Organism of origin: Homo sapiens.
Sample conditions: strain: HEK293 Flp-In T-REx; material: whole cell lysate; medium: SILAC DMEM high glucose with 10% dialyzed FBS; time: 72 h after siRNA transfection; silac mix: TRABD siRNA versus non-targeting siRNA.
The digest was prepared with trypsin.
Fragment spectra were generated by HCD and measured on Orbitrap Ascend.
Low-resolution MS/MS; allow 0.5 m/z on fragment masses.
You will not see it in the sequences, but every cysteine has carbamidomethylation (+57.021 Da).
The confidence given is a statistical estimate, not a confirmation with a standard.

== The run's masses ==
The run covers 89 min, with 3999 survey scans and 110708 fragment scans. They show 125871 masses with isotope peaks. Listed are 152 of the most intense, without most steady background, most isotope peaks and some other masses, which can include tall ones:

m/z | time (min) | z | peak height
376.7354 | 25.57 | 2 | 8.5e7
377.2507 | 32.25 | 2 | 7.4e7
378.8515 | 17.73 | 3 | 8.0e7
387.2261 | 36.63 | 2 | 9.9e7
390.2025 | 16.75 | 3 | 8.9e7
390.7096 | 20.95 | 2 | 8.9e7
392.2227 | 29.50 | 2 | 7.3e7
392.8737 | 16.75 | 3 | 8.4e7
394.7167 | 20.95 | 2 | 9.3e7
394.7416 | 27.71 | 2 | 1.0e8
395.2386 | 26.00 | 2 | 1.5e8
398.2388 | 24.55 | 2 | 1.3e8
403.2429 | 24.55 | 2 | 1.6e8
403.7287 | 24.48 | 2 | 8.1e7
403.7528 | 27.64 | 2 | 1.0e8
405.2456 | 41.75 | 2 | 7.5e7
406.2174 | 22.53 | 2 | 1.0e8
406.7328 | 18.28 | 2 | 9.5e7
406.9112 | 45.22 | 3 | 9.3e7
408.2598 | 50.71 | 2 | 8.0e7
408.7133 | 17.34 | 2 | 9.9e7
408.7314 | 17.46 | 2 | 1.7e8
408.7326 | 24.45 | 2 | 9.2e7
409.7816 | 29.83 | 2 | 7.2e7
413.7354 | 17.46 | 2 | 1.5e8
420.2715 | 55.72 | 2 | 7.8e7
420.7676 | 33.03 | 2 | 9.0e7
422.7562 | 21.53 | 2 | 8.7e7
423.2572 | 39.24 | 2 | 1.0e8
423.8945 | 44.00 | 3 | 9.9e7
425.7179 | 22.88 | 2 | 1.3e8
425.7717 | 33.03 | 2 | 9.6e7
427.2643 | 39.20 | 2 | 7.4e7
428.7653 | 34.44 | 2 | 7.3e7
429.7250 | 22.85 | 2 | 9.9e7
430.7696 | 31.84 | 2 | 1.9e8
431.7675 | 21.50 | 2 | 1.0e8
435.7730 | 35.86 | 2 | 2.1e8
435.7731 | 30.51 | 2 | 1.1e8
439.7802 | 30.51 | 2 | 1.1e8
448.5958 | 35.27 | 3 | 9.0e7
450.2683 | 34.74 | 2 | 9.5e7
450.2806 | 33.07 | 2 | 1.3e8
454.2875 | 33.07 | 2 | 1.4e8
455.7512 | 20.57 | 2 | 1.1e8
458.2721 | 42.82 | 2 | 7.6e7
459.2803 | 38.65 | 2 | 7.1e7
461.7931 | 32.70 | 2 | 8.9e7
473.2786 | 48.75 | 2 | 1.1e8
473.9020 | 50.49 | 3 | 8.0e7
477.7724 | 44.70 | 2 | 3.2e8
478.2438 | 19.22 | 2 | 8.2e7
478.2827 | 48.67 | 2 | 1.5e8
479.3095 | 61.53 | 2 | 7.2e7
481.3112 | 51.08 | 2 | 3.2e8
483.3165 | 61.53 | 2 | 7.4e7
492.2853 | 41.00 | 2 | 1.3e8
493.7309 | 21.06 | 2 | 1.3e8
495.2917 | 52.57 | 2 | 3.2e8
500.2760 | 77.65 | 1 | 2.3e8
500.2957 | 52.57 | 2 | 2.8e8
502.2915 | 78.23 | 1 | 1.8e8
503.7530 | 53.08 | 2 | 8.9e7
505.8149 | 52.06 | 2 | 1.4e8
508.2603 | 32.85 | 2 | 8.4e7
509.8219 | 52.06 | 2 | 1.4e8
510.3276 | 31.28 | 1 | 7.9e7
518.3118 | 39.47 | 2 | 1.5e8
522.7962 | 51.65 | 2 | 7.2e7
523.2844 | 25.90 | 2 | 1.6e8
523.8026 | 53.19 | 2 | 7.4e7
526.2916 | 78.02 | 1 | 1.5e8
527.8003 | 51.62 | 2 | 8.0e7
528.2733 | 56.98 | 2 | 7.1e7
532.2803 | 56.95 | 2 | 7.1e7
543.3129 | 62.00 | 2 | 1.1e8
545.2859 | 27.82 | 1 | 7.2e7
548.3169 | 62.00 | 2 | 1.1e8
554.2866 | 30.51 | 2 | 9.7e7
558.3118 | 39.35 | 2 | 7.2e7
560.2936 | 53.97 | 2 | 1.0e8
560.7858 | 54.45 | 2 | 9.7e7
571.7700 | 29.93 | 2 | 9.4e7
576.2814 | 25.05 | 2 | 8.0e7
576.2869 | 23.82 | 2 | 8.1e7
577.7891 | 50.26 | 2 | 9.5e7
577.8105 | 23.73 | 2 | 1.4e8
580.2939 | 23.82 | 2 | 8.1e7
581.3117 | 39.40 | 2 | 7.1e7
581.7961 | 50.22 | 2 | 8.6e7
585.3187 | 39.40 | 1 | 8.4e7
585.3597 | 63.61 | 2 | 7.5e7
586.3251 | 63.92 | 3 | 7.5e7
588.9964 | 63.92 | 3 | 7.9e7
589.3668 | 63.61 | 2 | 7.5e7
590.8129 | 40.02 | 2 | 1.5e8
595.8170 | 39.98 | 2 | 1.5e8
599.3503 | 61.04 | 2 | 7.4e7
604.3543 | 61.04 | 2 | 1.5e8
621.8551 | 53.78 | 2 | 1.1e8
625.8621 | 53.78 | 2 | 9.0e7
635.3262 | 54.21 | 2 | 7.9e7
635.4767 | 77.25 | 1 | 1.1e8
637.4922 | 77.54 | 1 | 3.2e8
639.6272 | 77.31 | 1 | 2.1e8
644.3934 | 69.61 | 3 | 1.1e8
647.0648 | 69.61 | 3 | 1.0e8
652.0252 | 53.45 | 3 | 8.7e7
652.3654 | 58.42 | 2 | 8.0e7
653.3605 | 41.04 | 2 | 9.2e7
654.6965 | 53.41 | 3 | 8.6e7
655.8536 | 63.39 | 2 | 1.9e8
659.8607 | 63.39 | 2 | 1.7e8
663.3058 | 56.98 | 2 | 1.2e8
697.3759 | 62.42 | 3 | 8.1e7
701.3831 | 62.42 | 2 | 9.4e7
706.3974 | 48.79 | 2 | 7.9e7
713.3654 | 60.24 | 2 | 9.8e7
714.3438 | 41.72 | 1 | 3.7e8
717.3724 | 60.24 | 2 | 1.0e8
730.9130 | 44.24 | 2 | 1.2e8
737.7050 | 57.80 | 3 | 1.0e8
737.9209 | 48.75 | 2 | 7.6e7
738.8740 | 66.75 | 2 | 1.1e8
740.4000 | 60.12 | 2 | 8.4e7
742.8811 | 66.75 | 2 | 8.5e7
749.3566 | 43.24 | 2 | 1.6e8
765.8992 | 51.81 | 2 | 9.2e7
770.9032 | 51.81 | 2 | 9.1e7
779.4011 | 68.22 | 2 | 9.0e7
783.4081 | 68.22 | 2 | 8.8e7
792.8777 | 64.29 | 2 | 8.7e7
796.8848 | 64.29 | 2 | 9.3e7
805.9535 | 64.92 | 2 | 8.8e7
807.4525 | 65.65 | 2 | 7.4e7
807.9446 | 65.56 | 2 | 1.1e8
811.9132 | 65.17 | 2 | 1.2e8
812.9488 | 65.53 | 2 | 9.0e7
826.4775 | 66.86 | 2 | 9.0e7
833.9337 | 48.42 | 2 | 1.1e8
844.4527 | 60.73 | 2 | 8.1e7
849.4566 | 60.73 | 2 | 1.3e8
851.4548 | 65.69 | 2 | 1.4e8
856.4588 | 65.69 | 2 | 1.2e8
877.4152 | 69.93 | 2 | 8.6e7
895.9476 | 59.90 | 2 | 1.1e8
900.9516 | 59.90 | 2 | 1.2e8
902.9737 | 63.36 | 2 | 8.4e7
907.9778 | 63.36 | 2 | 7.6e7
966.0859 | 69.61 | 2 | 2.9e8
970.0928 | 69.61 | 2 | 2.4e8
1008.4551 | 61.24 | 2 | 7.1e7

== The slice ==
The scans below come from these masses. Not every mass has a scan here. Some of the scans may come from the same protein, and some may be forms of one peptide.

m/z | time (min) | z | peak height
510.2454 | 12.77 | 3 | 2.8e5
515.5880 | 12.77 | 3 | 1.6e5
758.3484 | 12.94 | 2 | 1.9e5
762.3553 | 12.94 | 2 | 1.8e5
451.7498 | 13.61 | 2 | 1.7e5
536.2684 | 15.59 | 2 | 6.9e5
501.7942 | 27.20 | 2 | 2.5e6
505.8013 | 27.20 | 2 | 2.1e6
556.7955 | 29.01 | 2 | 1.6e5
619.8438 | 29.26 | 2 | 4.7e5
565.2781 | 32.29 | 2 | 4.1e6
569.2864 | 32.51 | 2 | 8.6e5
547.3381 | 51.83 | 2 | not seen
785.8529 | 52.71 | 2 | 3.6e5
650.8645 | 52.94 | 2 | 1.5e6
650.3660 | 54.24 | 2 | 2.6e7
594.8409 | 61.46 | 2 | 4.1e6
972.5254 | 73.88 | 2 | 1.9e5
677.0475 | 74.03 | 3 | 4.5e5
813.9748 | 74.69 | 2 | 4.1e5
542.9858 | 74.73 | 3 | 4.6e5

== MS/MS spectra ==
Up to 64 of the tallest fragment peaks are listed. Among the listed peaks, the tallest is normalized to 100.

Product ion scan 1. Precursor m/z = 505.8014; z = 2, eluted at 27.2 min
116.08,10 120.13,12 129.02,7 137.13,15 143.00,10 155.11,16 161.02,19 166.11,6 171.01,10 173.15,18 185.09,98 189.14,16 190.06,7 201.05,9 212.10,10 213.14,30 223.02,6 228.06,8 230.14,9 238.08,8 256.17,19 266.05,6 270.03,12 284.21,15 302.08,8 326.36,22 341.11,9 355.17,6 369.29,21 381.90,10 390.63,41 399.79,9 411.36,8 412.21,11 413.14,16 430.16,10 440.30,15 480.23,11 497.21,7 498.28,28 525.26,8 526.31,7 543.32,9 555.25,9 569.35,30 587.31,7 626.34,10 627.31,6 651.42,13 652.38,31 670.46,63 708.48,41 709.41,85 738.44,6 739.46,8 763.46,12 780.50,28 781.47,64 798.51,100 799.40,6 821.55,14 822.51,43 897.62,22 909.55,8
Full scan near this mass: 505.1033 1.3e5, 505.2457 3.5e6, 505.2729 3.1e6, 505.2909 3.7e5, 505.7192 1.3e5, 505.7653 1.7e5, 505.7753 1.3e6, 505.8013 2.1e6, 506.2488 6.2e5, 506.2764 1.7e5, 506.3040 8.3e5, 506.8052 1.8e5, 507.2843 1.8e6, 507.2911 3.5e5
Matches:
- LVQTAELTK(+8) (confidence 0.99)
Protein: Glia maturation factor beta (GMFB, P60983) (or a close relative)
Marked peaks:
137.13 → y1-18
155.11 → y1
185.09 → a2
213.14 → b2
256.17 → y2
341.11 → b3
369.29 → y3
399.79 → y7^2
498.28 → y4
569.35 → y5
670.46 → y6
738.44 → b7-17
781.47 → y7-17
798.51 → y7
799.40 → y7 isotope
897.62 → y8

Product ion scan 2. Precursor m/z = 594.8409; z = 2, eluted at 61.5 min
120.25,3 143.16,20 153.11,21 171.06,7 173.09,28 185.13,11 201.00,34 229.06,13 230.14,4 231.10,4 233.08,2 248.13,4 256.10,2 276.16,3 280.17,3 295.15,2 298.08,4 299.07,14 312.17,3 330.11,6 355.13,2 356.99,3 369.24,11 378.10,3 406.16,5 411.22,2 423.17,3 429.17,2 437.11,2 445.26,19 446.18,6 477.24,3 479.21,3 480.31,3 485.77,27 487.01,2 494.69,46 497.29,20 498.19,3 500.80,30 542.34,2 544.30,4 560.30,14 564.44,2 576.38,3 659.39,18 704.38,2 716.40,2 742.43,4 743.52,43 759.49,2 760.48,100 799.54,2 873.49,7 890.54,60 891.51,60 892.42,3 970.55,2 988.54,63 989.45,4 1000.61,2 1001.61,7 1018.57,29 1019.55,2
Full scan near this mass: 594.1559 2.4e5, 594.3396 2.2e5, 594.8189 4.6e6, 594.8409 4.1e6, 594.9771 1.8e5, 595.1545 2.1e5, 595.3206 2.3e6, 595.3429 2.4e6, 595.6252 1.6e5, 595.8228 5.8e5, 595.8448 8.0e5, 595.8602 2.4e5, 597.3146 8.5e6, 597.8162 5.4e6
Matches:
- AVQFFVQALR(+10) (confidence 0.99)
Protein: DnaJ homolog subfamily C member 7 (DNAJC7, Q99615)
Marked peaks:
143.16 → a2
153.11 → b2-18
171.06 → b2
185.13 → y1
280.17 → y2-18
298.08 → y2
299.07 → b3
369.24 → y3
429.17 → b4-17
479.21 → y4-18
497.29 → y4
498.19 → y4 isotope
576.38 → b5-17
743.52 → y6
890.54 → y7
1001.61 → y8-17
1018.57 → y8
1019.55 → y8 isotope

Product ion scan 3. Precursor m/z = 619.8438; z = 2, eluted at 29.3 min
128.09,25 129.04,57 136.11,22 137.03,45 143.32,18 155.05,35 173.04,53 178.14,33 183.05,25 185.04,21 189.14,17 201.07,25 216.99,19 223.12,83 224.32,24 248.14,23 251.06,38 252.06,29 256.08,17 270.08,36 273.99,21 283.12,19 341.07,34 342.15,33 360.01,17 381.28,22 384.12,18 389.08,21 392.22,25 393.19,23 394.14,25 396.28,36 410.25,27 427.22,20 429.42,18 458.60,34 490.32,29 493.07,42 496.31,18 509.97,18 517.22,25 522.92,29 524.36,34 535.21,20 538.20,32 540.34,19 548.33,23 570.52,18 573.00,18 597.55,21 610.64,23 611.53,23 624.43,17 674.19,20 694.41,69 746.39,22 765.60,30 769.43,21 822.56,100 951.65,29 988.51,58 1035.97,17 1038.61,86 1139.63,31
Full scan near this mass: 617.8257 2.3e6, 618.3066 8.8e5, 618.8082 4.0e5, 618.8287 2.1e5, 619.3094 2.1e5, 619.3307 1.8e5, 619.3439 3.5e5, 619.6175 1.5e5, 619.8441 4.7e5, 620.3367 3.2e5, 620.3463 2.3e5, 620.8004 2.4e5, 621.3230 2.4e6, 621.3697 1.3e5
Matches:
- VTSEGAGLQLQK(+8) (confidence 0.99)
Protein: Lysosomal alpha-glucosidase (GAA, P10253)
Marked peaks:
155.05 → y1
173.04 → a2
183.05 → b2-18
201.07 → b2
270.08 → b3-18
283.12 → y2
396.28 → y3
524.36 → y4
570.52 → y11^2
694.41 → y6
765.60 → y7
822.56 → y8
951.65 → y9
1038.61 → y10
1139.63 → y11

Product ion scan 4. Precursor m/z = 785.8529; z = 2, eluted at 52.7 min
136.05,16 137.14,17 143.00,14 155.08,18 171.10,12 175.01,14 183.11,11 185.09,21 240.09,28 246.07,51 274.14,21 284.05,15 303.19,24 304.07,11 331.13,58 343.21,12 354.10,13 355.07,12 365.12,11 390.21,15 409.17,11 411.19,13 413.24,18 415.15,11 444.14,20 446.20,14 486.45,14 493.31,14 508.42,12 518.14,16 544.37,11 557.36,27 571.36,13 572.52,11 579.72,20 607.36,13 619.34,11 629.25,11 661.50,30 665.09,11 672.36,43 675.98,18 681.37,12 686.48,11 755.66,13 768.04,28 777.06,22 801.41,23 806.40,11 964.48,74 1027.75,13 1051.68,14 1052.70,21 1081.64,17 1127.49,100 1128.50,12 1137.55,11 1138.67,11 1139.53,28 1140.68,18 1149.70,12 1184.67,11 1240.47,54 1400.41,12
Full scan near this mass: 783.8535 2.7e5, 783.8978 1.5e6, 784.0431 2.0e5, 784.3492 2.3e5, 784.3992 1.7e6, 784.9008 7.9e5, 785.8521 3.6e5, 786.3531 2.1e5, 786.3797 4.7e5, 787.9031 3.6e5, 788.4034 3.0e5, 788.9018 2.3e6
Matches:
- GLCLYYEDCIEK(+8) (confidence 0.99)
Protein: DnaJ homolog subfamily C member 7 (DNAJC7, Q99615)
Marked peaks:
136.05 → imm Y
137.14 → y1-18
155.08 → y1
171.10 → b2
284.05 → y2
303.19 → a3
331.13 → b3
444.14 → b4
557.36 → y4
607.36 → b5
672.36 → y5
777.06 → parent-18^2
801.41 → y6
964.48 → y7
1127.49 → y8
1128.50 → y8 isotope
1240.47 → y9

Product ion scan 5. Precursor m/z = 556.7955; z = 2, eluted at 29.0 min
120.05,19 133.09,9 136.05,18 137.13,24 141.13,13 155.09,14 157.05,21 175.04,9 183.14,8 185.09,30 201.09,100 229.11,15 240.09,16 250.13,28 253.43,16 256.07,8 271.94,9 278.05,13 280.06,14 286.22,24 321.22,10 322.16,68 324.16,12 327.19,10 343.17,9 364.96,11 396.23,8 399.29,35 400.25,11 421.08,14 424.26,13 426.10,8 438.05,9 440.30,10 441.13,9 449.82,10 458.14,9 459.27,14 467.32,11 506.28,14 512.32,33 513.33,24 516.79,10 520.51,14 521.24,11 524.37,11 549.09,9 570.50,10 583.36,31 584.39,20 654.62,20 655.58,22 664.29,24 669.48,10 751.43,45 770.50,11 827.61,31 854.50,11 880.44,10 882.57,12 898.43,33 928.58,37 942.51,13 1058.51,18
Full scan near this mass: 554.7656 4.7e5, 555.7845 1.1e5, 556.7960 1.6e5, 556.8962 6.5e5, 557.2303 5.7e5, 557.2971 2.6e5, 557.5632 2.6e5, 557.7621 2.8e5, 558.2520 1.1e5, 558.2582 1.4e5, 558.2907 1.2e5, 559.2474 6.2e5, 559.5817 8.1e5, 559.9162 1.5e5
Matches:
- ETNNAAIIMK(+8) (confidence 0.99)
Protein: Glia maturation factor beta (GMFB, P60983)
Marked peaks:
137.13 → y1-18
155.09 → y1
286.22 → y2
327.19 → b3-18
399.29 → y3
400.25 → y3 isotope
459.27 → b4
512.32 → y4
583.36 → y5
654.62 → y6
751.43 → y7-17
827.61 → b8
882.57 → y8

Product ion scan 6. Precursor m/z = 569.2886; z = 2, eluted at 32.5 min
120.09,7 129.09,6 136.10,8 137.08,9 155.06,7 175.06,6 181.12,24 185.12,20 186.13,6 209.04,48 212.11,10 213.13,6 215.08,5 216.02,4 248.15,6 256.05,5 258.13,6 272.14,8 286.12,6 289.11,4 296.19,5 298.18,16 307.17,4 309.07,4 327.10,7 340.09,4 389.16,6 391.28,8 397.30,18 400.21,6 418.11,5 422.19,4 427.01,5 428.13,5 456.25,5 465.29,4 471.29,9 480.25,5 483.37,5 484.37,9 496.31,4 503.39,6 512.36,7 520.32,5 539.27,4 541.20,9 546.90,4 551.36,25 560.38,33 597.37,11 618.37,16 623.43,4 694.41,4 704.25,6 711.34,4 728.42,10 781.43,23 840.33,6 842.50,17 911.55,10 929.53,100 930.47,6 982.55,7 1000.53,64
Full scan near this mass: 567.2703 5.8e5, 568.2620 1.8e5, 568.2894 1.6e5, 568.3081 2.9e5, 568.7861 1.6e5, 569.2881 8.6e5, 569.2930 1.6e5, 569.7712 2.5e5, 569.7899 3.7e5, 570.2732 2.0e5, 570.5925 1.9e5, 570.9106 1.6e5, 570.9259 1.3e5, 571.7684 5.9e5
Matches:
- HASNMLGELR(+10) (confidence 0.99)
Protein: Vacuolar protein sorting-associated protein 35 (VPS35, Q96QK1)
Marked peaks:
181.12 → a2
185.12 → y1
209.04 → b2
296.19 → b3
298.18 → y2
465.29 → y8^2
484.37 → y4
541.20 → b5
560.38 → parent-18^2
597.37 → y5
694.41 → b7-17
711.34 → b7
728.42 → y6
840.33 → b8
842.50 → y7
911.55 → y8-18
929.53 → y8
930.47 → y8 isotope
982.55 → y9-18
1000.53 → y9

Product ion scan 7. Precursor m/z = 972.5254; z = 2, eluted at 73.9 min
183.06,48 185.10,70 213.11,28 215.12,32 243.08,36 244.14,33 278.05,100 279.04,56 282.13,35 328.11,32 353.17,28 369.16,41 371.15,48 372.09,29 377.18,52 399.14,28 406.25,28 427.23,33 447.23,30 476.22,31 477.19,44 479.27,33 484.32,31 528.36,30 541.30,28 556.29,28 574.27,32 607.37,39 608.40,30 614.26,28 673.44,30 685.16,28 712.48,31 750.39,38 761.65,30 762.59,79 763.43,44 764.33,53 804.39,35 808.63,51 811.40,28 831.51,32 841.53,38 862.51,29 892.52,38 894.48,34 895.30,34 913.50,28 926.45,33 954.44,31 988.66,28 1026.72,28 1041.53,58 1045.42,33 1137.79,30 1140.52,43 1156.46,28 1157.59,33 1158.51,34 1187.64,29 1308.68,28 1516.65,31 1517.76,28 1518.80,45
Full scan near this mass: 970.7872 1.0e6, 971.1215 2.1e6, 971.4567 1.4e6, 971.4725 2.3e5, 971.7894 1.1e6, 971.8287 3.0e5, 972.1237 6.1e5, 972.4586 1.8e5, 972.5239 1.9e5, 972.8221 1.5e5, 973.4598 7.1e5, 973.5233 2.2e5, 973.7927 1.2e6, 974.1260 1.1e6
Matches:
- VADLYELVQYAGNIIPR(+10) (confidence 0.90)
Protein: Vacuolar protein sorting-associated protein 35 (VPS35, Q96QK1)
Marked peaks:
185.10 → y1
282.13 → y2
371.15 → a4
377.18 → y3-18
399.14 → b4
750.39 → y7
804.39 → b7
913.50 → y8
1041.53 → y9
1140.52 → y10

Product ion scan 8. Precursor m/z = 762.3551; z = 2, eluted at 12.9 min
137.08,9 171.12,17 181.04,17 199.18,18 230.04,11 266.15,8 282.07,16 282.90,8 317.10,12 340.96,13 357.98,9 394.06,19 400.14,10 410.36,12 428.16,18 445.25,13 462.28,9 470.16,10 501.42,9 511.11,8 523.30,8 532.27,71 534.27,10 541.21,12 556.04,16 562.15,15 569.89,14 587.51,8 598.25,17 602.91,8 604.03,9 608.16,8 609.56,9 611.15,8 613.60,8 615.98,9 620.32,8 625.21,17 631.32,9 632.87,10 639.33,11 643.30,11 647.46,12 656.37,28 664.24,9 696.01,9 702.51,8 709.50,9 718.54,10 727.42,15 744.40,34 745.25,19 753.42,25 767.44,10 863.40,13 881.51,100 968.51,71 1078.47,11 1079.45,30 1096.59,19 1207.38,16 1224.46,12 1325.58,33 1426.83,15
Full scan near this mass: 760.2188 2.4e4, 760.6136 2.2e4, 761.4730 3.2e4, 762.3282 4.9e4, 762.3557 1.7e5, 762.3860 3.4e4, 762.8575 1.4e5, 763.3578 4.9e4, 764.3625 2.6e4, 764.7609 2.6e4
Matches:
- PTTQQSPQDEQEK(+8) (confidence 0.99)
Protein: Vacuolar protein sorting-associated protein 35 (VPS35, Q96QK1)
Marked peaks:
171.12 → a2
199.18 → b2
410.36 → b4-18
428.16 → b4
523.30 → y4-18
541.21 → y4
639.33 → y5-17
643.30 → b6
656.37 → y5
753.42 → parent-18^2
767.44 → y6-17
881.51 → y7
968.51 → y8
1079.45 → y9-17
1096.59 → y9
1325.58 → y11
1426.83 → y12

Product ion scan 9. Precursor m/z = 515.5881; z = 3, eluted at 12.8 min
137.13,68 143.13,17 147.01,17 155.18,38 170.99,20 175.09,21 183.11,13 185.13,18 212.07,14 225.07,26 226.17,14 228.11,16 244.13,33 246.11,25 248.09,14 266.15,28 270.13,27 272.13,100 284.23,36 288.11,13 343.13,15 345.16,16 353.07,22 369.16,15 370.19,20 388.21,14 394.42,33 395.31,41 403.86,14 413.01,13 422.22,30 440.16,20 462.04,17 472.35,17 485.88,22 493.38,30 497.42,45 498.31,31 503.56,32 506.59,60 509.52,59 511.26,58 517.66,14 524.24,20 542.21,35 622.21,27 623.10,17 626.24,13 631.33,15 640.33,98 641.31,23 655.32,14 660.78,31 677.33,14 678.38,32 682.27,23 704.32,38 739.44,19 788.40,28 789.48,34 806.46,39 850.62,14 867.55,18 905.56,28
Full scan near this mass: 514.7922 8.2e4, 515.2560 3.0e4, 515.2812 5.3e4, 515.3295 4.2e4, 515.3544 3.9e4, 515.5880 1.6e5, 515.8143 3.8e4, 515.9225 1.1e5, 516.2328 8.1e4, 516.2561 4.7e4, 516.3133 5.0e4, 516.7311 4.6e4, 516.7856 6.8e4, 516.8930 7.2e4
Matches:
- HSGASAEVQK(+8)EEEK(+8) (confidence 0.99)
Protein: DnaJ homolog subfamily C member 7 (DNAJC7, Q99615)
Marked peaks:
137.13 → y1-18
155.18 → y1
225.07 → b2
266.15 → y2-18
284.23 → y2
370.19 → b8^2
403.86 → y6^2
422.22 → b5-18 or y11^3
440.16 → b5
511.26 → b6
524.24 → y4-18
542.21 → y4
631.33 → b12^2
640.33 → b7
641.31 → b7 isotope
660.78 → y12^2
678.38 → y5
704.32 → y13^2
739.44 → b8
806.46 → y6
867.55 → b9
905.56 → y7

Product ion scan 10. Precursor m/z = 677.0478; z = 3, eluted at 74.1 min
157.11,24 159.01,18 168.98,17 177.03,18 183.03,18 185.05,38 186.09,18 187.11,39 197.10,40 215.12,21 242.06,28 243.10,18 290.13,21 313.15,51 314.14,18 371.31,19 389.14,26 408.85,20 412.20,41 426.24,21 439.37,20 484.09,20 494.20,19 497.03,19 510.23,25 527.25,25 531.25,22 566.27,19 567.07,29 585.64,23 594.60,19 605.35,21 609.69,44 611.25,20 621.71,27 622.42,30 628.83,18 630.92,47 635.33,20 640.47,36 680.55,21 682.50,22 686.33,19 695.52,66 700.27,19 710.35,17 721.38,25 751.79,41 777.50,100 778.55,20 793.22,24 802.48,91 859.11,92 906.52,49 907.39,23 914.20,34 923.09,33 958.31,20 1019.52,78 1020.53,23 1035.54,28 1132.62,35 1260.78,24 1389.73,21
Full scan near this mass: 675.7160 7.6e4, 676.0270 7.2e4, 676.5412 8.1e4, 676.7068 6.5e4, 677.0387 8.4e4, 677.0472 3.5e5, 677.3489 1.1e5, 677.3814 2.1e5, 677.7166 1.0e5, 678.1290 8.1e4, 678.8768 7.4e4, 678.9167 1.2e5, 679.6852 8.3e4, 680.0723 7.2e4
Matches:
- LAQLTLEQILEHLDNLR(+10) (confidence 0.99)
Protein: Integrator complex subunit 3 (INTS3, Q68E01)
Marked peaks:
157.11 → a2
185.05 → y1 or b2
313.15 → b3
389.14 → y6^2
412.20 → y3
426.24 → b4
527.25 → y4 or b5
567.07 → y9^2
630.92 → y10^2
640.47 → b6 or y5
686.33 → b12-18^2 or y11-18^2
695.52 → y11^2 or b12^2
751.79 → y12^2 or b13^2
777.50 → y6
778.55 → y6 isotope
802.48 → y13^2
859.11 → y14^2
906.52 → y7
907.39 → y7 isotope
914.20 → b16-18^2 or y15-18^2
923.09 → y15^2 or b16^2
1019.52 → y8
1020.53 → y8 isotope
1132.62 → y9
1260.78 → y10
1389.73 → y11 or b12

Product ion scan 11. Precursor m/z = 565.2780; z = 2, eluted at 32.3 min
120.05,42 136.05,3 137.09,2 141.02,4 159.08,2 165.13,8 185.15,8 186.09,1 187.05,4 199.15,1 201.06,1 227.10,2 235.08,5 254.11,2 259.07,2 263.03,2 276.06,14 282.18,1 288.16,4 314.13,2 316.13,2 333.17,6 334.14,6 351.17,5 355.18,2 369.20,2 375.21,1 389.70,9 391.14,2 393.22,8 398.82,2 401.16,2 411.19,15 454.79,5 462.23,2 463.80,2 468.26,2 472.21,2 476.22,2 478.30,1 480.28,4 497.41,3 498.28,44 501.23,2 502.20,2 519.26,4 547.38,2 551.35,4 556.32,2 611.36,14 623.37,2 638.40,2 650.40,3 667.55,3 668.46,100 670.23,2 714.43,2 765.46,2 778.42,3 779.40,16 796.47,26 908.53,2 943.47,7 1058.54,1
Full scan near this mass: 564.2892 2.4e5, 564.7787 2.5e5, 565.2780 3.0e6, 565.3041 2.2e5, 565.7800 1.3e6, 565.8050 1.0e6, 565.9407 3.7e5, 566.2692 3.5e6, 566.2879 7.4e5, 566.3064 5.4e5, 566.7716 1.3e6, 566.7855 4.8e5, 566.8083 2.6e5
Matches:
- ADFQGISPER(+10) (confidence 0.99)
Protein: Dolichyl-diphosphooligosaccharide--protein glycosyltransferase subunit DAD1 (DAD1, P61803)
Marked peaks:
120.05 → imm F
159.08 → a2
185.15 → y1
187.05 → b2
334.14 → b3
389.70 → y7-18^2
393.22 → y3-18
398.82 → y7^2
411.19 → y3
462.23 → b4
480.28 → y4-18
498.28 → y4
519.26 → b5
611.36 → y5
650.40 → y6-18
668.46 → y6
778.42 → y7-18
779.40 → y7-17
796.47 → y7
943.47 → y8

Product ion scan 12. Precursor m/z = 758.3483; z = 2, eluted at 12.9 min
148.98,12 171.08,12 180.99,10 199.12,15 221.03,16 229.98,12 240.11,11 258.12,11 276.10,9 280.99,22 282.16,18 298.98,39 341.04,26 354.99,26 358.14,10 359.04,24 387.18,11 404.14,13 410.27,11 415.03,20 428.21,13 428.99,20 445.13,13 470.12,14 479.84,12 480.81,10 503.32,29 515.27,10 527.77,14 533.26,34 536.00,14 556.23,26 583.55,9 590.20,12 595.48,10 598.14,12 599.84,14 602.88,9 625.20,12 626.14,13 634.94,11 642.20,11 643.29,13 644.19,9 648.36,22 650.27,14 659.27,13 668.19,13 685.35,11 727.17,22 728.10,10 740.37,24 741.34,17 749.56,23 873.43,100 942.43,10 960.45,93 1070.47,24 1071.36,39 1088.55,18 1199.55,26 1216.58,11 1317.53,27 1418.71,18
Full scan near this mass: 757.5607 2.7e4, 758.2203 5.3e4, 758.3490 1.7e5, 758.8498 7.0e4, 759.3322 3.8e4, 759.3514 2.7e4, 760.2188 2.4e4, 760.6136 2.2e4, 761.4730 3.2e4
Compared with scan 8, the neutral mass is about 8.01 Da lighter. Shared peaks include scan 8's b2, b4 and b6. Moved by the same mass: scan 8's y4 to 533.26, y5 to 648.36, y7 to 873.43, y8 to 960.45, y9 to 1088.55.
Matches:
- PTTQQSPQDEQEK (confidence 0.99)
Protein: Vacuolar protein sorting-associated protein 35 (VPS35, Q96QK1)
Marked peaks:
171.08 → a2
199.12 → b2
258.12 → y2-18
276.10 → y2
387.18 → y3-17
404.14 → y3
410.27 → b4-18
428.21 → b4
515.27 → y4-18
533.26 → y4
556.23 → b5
643.29 → b6
648.36 → y5
659.27 → y11^2
740.37 → b7
749.56 → parent-18^2
873.43 → y7
942.43 → y8-18
960.45 → y8
1070.47 → y9-18
1088.55 → y9
1199.55 → y10-17
1216.58 → y10
1317.53 → y11
1418.71 → y12

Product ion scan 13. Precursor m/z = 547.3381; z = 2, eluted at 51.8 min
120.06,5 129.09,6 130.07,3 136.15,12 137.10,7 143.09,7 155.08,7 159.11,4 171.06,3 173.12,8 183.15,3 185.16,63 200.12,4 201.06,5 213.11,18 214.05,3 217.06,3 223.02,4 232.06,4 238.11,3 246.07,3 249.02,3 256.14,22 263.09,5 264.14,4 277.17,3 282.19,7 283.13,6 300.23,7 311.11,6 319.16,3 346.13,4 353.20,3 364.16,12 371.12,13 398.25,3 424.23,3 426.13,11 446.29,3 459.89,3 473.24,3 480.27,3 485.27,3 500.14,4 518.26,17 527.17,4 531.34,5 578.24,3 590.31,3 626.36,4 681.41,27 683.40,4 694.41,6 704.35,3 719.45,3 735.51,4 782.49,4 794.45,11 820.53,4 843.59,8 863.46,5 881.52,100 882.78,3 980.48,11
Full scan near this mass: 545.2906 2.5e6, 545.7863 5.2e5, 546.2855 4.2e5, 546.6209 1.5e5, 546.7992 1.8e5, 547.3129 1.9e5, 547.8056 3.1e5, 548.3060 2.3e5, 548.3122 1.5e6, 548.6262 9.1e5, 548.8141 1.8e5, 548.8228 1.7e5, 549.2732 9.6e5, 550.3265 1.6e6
Matches:
- VIVVGDLSVGK(+8) (confidence 0.99)
Protein: Ras-related protein Rab-34 (RAB34, Q9BZG1)
Marked peaks:
155.08 → y1
185.16 → a2
213.11 → b2
256.14 → y5^2
311.11 → y3
398.25 → y4
626.36 → y6
683.40 → y7
782.49 → y8
863.46 → y9-18
881.52 → y9

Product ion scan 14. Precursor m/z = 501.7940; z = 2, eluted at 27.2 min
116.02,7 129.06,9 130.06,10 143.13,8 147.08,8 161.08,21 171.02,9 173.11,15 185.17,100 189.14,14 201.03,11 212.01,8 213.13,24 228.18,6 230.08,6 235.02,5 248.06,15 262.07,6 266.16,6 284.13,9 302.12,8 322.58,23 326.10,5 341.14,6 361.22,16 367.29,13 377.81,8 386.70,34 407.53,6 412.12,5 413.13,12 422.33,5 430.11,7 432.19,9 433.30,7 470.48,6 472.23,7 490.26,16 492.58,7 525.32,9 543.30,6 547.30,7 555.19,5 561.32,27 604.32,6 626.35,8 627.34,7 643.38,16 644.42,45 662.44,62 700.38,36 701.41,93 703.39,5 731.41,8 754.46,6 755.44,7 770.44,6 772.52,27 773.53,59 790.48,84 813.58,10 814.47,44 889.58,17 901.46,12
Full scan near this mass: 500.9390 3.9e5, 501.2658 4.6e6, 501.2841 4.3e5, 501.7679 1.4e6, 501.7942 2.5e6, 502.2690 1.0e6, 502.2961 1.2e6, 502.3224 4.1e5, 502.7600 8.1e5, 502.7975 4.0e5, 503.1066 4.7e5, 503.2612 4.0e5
Relative to scan 1, the neutral mass is about 8.01 Da lighter. The peaks in common include scan 1's b2 and b3. Shifted by that mass: that scan's y1 to 147.08, y2 to 248.06, y3 to 361.22, y4 to 490.26, y5 to 561.32.
Matches:
- LVQTAELTK (confidence 0.99)
Protein: Glia maturation factor beta (GMFB, P60983) (or a close relative)
Marked peaks:
129.06 → y1-18
130.06 → y1-17
147.08 → y1
185.17 → a2
213.13 → b2
230.08 → y2-18
248.06 → y2
341.14 → b3
361.22 → y3
386.70 → y7-18^2
472.23 → y4-18
490.26 → y4
543.30 → y5-18
561.32 → y5
662.44 → y6
755.44 → b7
790.48 → y7
889.58 → y8

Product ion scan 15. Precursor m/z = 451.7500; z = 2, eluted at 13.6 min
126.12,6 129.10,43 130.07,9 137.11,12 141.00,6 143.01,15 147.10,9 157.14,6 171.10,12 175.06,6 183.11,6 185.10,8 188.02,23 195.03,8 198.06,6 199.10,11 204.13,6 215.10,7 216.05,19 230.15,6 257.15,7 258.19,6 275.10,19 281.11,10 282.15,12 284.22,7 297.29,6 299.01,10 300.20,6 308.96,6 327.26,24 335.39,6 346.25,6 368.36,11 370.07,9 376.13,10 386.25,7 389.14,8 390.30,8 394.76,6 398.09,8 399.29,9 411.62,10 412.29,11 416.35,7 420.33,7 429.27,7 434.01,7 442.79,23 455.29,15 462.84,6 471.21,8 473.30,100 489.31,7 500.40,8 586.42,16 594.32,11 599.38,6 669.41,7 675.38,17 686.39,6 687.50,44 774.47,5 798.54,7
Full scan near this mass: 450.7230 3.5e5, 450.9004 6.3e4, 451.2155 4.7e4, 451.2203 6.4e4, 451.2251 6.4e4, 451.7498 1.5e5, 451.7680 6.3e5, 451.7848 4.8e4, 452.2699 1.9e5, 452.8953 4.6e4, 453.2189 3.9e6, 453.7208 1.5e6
Matches:
- QSTLPTQK (confidence 0.99)
Protein: Connector enhancer of kinase suppressor of ras 2 (CNKSR2, Q8WXI2)
Marked peaks:
129.10 → y1-18
147.10 → y1
188.02 → a2
198.06 → b2-18
199.10 → b2-17
216.05 → b2
257.15 → y2-18
275.10 → y2
299.01 → b3-18
376.13 → y3
412.29 → b4-18
442.79 → parent-18^2
455.29 → y4-18
473.30 → y4
586.42 → y5
669.41 → y6-18
687.50 → y6
774.47 → y7

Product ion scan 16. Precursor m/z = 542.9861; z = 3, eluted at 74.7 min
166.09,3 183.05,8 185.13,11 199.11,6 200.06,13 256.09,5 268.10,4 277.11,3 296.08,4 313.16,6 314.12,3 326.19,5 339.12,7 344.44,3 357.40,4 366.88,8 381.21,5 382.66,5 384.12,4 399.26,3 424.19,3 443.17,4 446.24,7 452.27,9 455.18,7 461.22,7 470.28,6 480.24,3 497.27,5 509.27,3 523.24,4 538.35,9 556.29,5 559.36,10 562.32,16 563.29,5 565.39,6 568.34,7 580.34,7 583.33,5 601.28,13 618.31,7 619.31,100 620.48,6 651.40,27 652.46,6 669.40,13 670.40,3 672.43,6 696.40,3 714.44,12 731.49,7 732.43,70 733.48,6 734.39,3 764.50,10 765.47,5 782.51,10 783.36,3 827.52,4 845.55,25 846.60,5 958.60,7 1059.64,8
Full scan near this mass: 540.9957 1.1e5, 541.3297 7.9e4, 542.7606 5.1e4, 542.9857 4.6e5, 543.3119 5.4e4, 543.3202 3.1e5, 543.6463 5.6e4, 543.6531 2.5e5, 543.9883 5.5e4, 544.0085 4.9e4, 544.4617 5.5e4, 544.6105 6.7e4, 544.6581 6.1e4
Matches:
- AQLAAITLIIGTFER(+10) (confidence 0.99)
Protein: Vacuolar protein sorting-associated protein 35 (VPS35, Q96QK1)
Marked peaks:
183.05 → b2-17
185.13 → y1
200.06 → b2
313.16 → b3
366.88 → y6^2
455.18 → b5
461.22 → y3
562.32 → y4
563.29 → y4 isotope
568.34 → b6
601.28 → y5-18
619.31 → y5
620.48 → y5 isotope
651.40 → b7-18
652.46 → b7-18 isotope
669.40 → b7
670.40 → b7 isotope
714.44 → y13^2 or y6-18
732.43 → y6
733.48 → y6 isotope
764.50 → b8-18
782.51 → b8
783.36 → b8 isotope
827.52 → y7-18
845.55 → y7
846.60 → y7 isotope
958.60 → y8
1059.64 → y9

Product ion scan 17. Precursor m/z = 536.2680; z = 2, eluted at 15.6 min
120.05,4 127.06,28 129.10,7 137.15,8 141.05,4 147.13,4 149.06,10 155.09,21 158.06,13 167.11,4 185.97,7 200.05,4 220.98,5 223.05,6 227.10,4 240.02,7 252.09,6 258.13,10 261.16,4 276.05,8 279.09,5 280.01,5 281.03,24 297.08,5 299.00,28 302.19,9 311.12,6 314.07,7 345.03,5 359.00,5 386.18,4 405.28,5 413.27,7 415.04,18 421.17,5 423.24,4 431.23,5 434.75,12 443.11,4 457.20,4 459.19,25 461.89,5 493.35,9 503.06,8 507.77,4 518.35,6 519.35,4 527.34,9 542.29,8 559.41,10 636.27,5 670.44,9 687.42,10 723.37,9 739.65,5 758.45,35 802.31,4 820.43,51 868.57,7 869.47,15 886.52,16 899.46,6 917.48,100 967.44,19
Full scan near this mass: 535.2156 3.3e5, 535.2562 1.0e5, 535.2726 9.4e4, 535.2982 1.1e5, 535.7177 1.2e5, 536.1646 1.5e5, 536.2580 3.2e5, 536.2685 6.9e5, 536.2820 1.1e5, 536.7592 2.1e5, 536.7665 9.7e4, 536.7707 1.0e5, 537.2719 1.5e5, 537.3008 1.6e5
Matches:
- NAQAQQEFK(+8) (confidence 0.99)
Protein: DnaJ homolog subfamily C member 7 (DNAJC7, Q99615)
Marked peaks:
120.05 → imm F
137.15 → y1-18
155.09 → y1
158.06 → a2
297.08 → b3-17
302.19 → y2
314.07 → b3
413.27 → y3-18
431.23 → y3
434.75 → y7-18^2
527.34 → parent-18^2
542.29 → y4-17
559.41 → y4
670.44 → y5-17
687.42 → y5
758.45 → y6
868.57 → y7-18
869.47 → y7-17
886.52 → y7
899.46 → b8-18
917.48 → b8

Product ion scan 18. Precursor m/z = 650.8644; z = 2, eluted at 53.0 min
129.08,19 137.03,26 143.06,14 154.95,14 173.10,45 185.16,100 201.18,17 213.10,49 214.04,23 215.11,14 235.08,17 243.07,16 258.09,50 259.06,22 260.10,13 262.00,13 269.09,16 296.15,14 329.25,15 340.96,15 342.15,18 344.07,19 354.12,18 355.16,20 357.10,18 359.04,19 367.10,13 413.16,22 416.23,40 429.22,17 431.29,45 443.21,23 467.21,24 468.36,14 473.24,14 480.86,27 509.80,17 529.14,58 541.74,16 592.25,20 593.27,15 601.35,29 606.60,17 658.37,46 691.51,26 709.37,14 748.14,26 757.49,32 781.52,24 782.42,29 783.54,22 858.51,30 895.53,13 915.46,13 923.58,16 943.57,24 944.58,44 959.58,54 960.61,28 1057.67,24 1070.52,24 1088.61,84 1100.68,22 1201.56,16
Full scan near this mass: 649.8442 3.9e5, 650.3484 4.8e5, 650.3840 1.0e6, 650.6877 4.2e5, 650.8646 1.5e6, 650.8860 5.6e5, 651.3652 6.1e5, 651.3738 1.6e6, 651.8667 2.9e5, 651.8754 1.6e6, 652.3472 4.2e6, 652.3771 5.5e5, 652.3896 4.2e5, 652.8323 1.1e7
Matches:
- VLETTVEIFNK(+8) (confidence 0.99)
Protein: Vacuolar protein sorting-associated protein 35 (VPS35, Q96QK1)
Marked peaks:
185.16 → a2
213.10 → b2
269.09 → y2
342.15 → b3
416.23 → y3
443.21 → b4
529.14 → y4
601.35 → y10^2
658.37 → y5
757.49 → y6
858.51 → y7
959.58 → y8
960.61 → y8 isotope
1088.61 → y9
1201.56 → y10

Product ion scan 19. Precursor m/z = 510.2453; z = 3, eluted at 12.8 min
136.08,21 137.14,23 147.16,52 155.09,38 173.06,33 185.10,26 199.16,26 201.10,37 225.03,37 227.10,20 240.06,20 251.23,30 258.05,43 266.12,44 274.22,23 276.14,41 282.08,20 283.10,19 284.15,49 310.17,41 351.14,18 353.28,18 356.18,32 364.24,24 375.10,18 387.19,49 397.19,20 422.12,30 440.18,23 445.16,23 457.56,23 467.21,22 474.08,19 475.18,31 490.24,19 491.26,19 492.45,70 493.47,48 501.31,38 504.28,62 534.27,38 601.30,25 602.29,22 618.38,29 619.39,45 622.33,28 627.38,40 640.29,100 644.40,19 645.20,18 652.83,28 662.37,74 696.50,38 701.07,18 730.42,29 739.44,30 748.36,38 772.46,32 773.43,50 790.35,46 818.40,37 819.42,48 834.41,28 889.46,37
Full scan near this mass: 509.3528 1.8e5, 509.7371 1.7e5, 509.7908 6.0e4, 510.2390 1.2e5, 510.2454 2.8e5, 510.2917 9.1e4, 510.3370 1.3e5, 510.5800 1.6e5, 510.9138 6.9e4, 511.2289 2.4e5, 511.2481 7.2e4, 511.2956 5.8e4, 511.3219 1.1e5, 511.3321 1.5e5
Relative to scan 9, this peptide measures about 16.03 Da lighter. The peaks in common include scan 9's b2, b5, b7 and b8. Shifted by that mass, divided by the ion's charge: that scan's y5 to 662.37, y6 to 790.35, y7 to 889.46, y12^2 to 652.83, y13^2 to 696.50.
Matches:
- HSGASAEVQKEEEK (confidence 0.99)
Protein: DnaJ homolog subfamily C member 7 (DNAJC7, Q99615)
Marked peaks:
147.16 → y1
225.03 → b2
276.14 → y2
282.08 → b3
353.28 → b4
440.18 → b5
445.16 → y7^2
504.28 → parent-18^3
534.27 → y4
618.38 → b12-18^2
627.38 → b12^2
640.29 → b7
652.83 → y12^2
662.37 → y5
696.50 → y13^2
739.44 → b8
790.35 → y6
889.46 → y7

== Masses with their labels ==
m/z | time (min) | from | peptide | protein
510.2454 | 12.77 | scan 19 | HSGASAEVQKEEEK | DNAJC7
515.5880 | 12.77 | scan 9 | HSGASAEVQK(+8)EEEK(+8) | DNAJC7
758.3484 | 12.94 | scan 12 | PTTQQSPQDEQEK | VPS35
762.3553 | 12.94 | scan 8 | PTTQQSPQDEQEK(+8) | VPS35
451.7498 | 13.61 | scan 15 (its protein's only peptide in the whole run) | QSTLPTQK | CNKSR2 (rests on one peptide)
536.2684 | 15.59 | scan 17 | NAQAQQEFK(+8) | DNAJC7
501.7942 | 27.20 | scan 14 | LVQTAELTK | GMFB (or a close relative)
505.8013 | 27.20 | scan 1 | LVQTAELTK(+8) | GMFB (or a close relative)
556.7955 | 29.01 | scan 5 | ETNNAAIIMK(+8) | GMFB
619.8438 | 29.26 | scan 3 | VTSEGAGLQLQK(+8) | GAA
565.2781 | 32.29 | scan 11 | ADFQGISPER(+10) | DAD1
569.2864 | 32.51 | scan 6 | HASNMLGELR(+10) | VPS35
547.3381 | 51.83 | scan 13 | VIVVGDLSVGK(+8) | RAB34
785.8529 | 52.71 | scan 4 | GLCLYYEDCIEK(+8) | DNAJC7
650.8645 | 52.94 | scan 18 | VLETTVEIFNK(+8) | VPS35
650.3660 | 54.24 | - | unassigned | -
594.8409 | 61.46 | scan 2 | AVQFFVQALR(+10) | DNAJC7
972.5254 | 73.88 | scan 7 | VADLYELVQYAGNIIPR(+10) | VPS35
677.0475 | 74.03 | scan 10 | LAQLTLEQILEHLDNLR(+10) | INTS3
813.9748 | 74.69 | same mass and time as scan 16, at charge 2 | AQLAAITLIIGTFER(+10) | VPS35
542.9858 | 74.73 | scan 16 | AQLAAITLIIGTFER(+10) | VPS35

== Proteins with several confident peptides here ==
- Scans 1, 5 and 14: 2 peptides of Glia maturation factor beta (GMFB, P60983). These scans cover residues 26-35 and 111-119 of its 142 residues. 1 of the peptides could also come from a close relative.
- Scans 2, 4, 9, 17 and 19: 4 peptides of DnaJ homolog subfamily C member 7 (DNAJC7, Q99615). These scans cover residues 129-137, 217-238 and 413-426 of its 494 residues.
- Scans 6, 7, 8, 12, 16 and 18: 5 peptides of Vacuolar protein sorting-associated protein 35 (VPS35, Q96QK1). These scans cover residues 2-14, 45-54, 91-107, 372-382 and 623-637 of its 796 residues.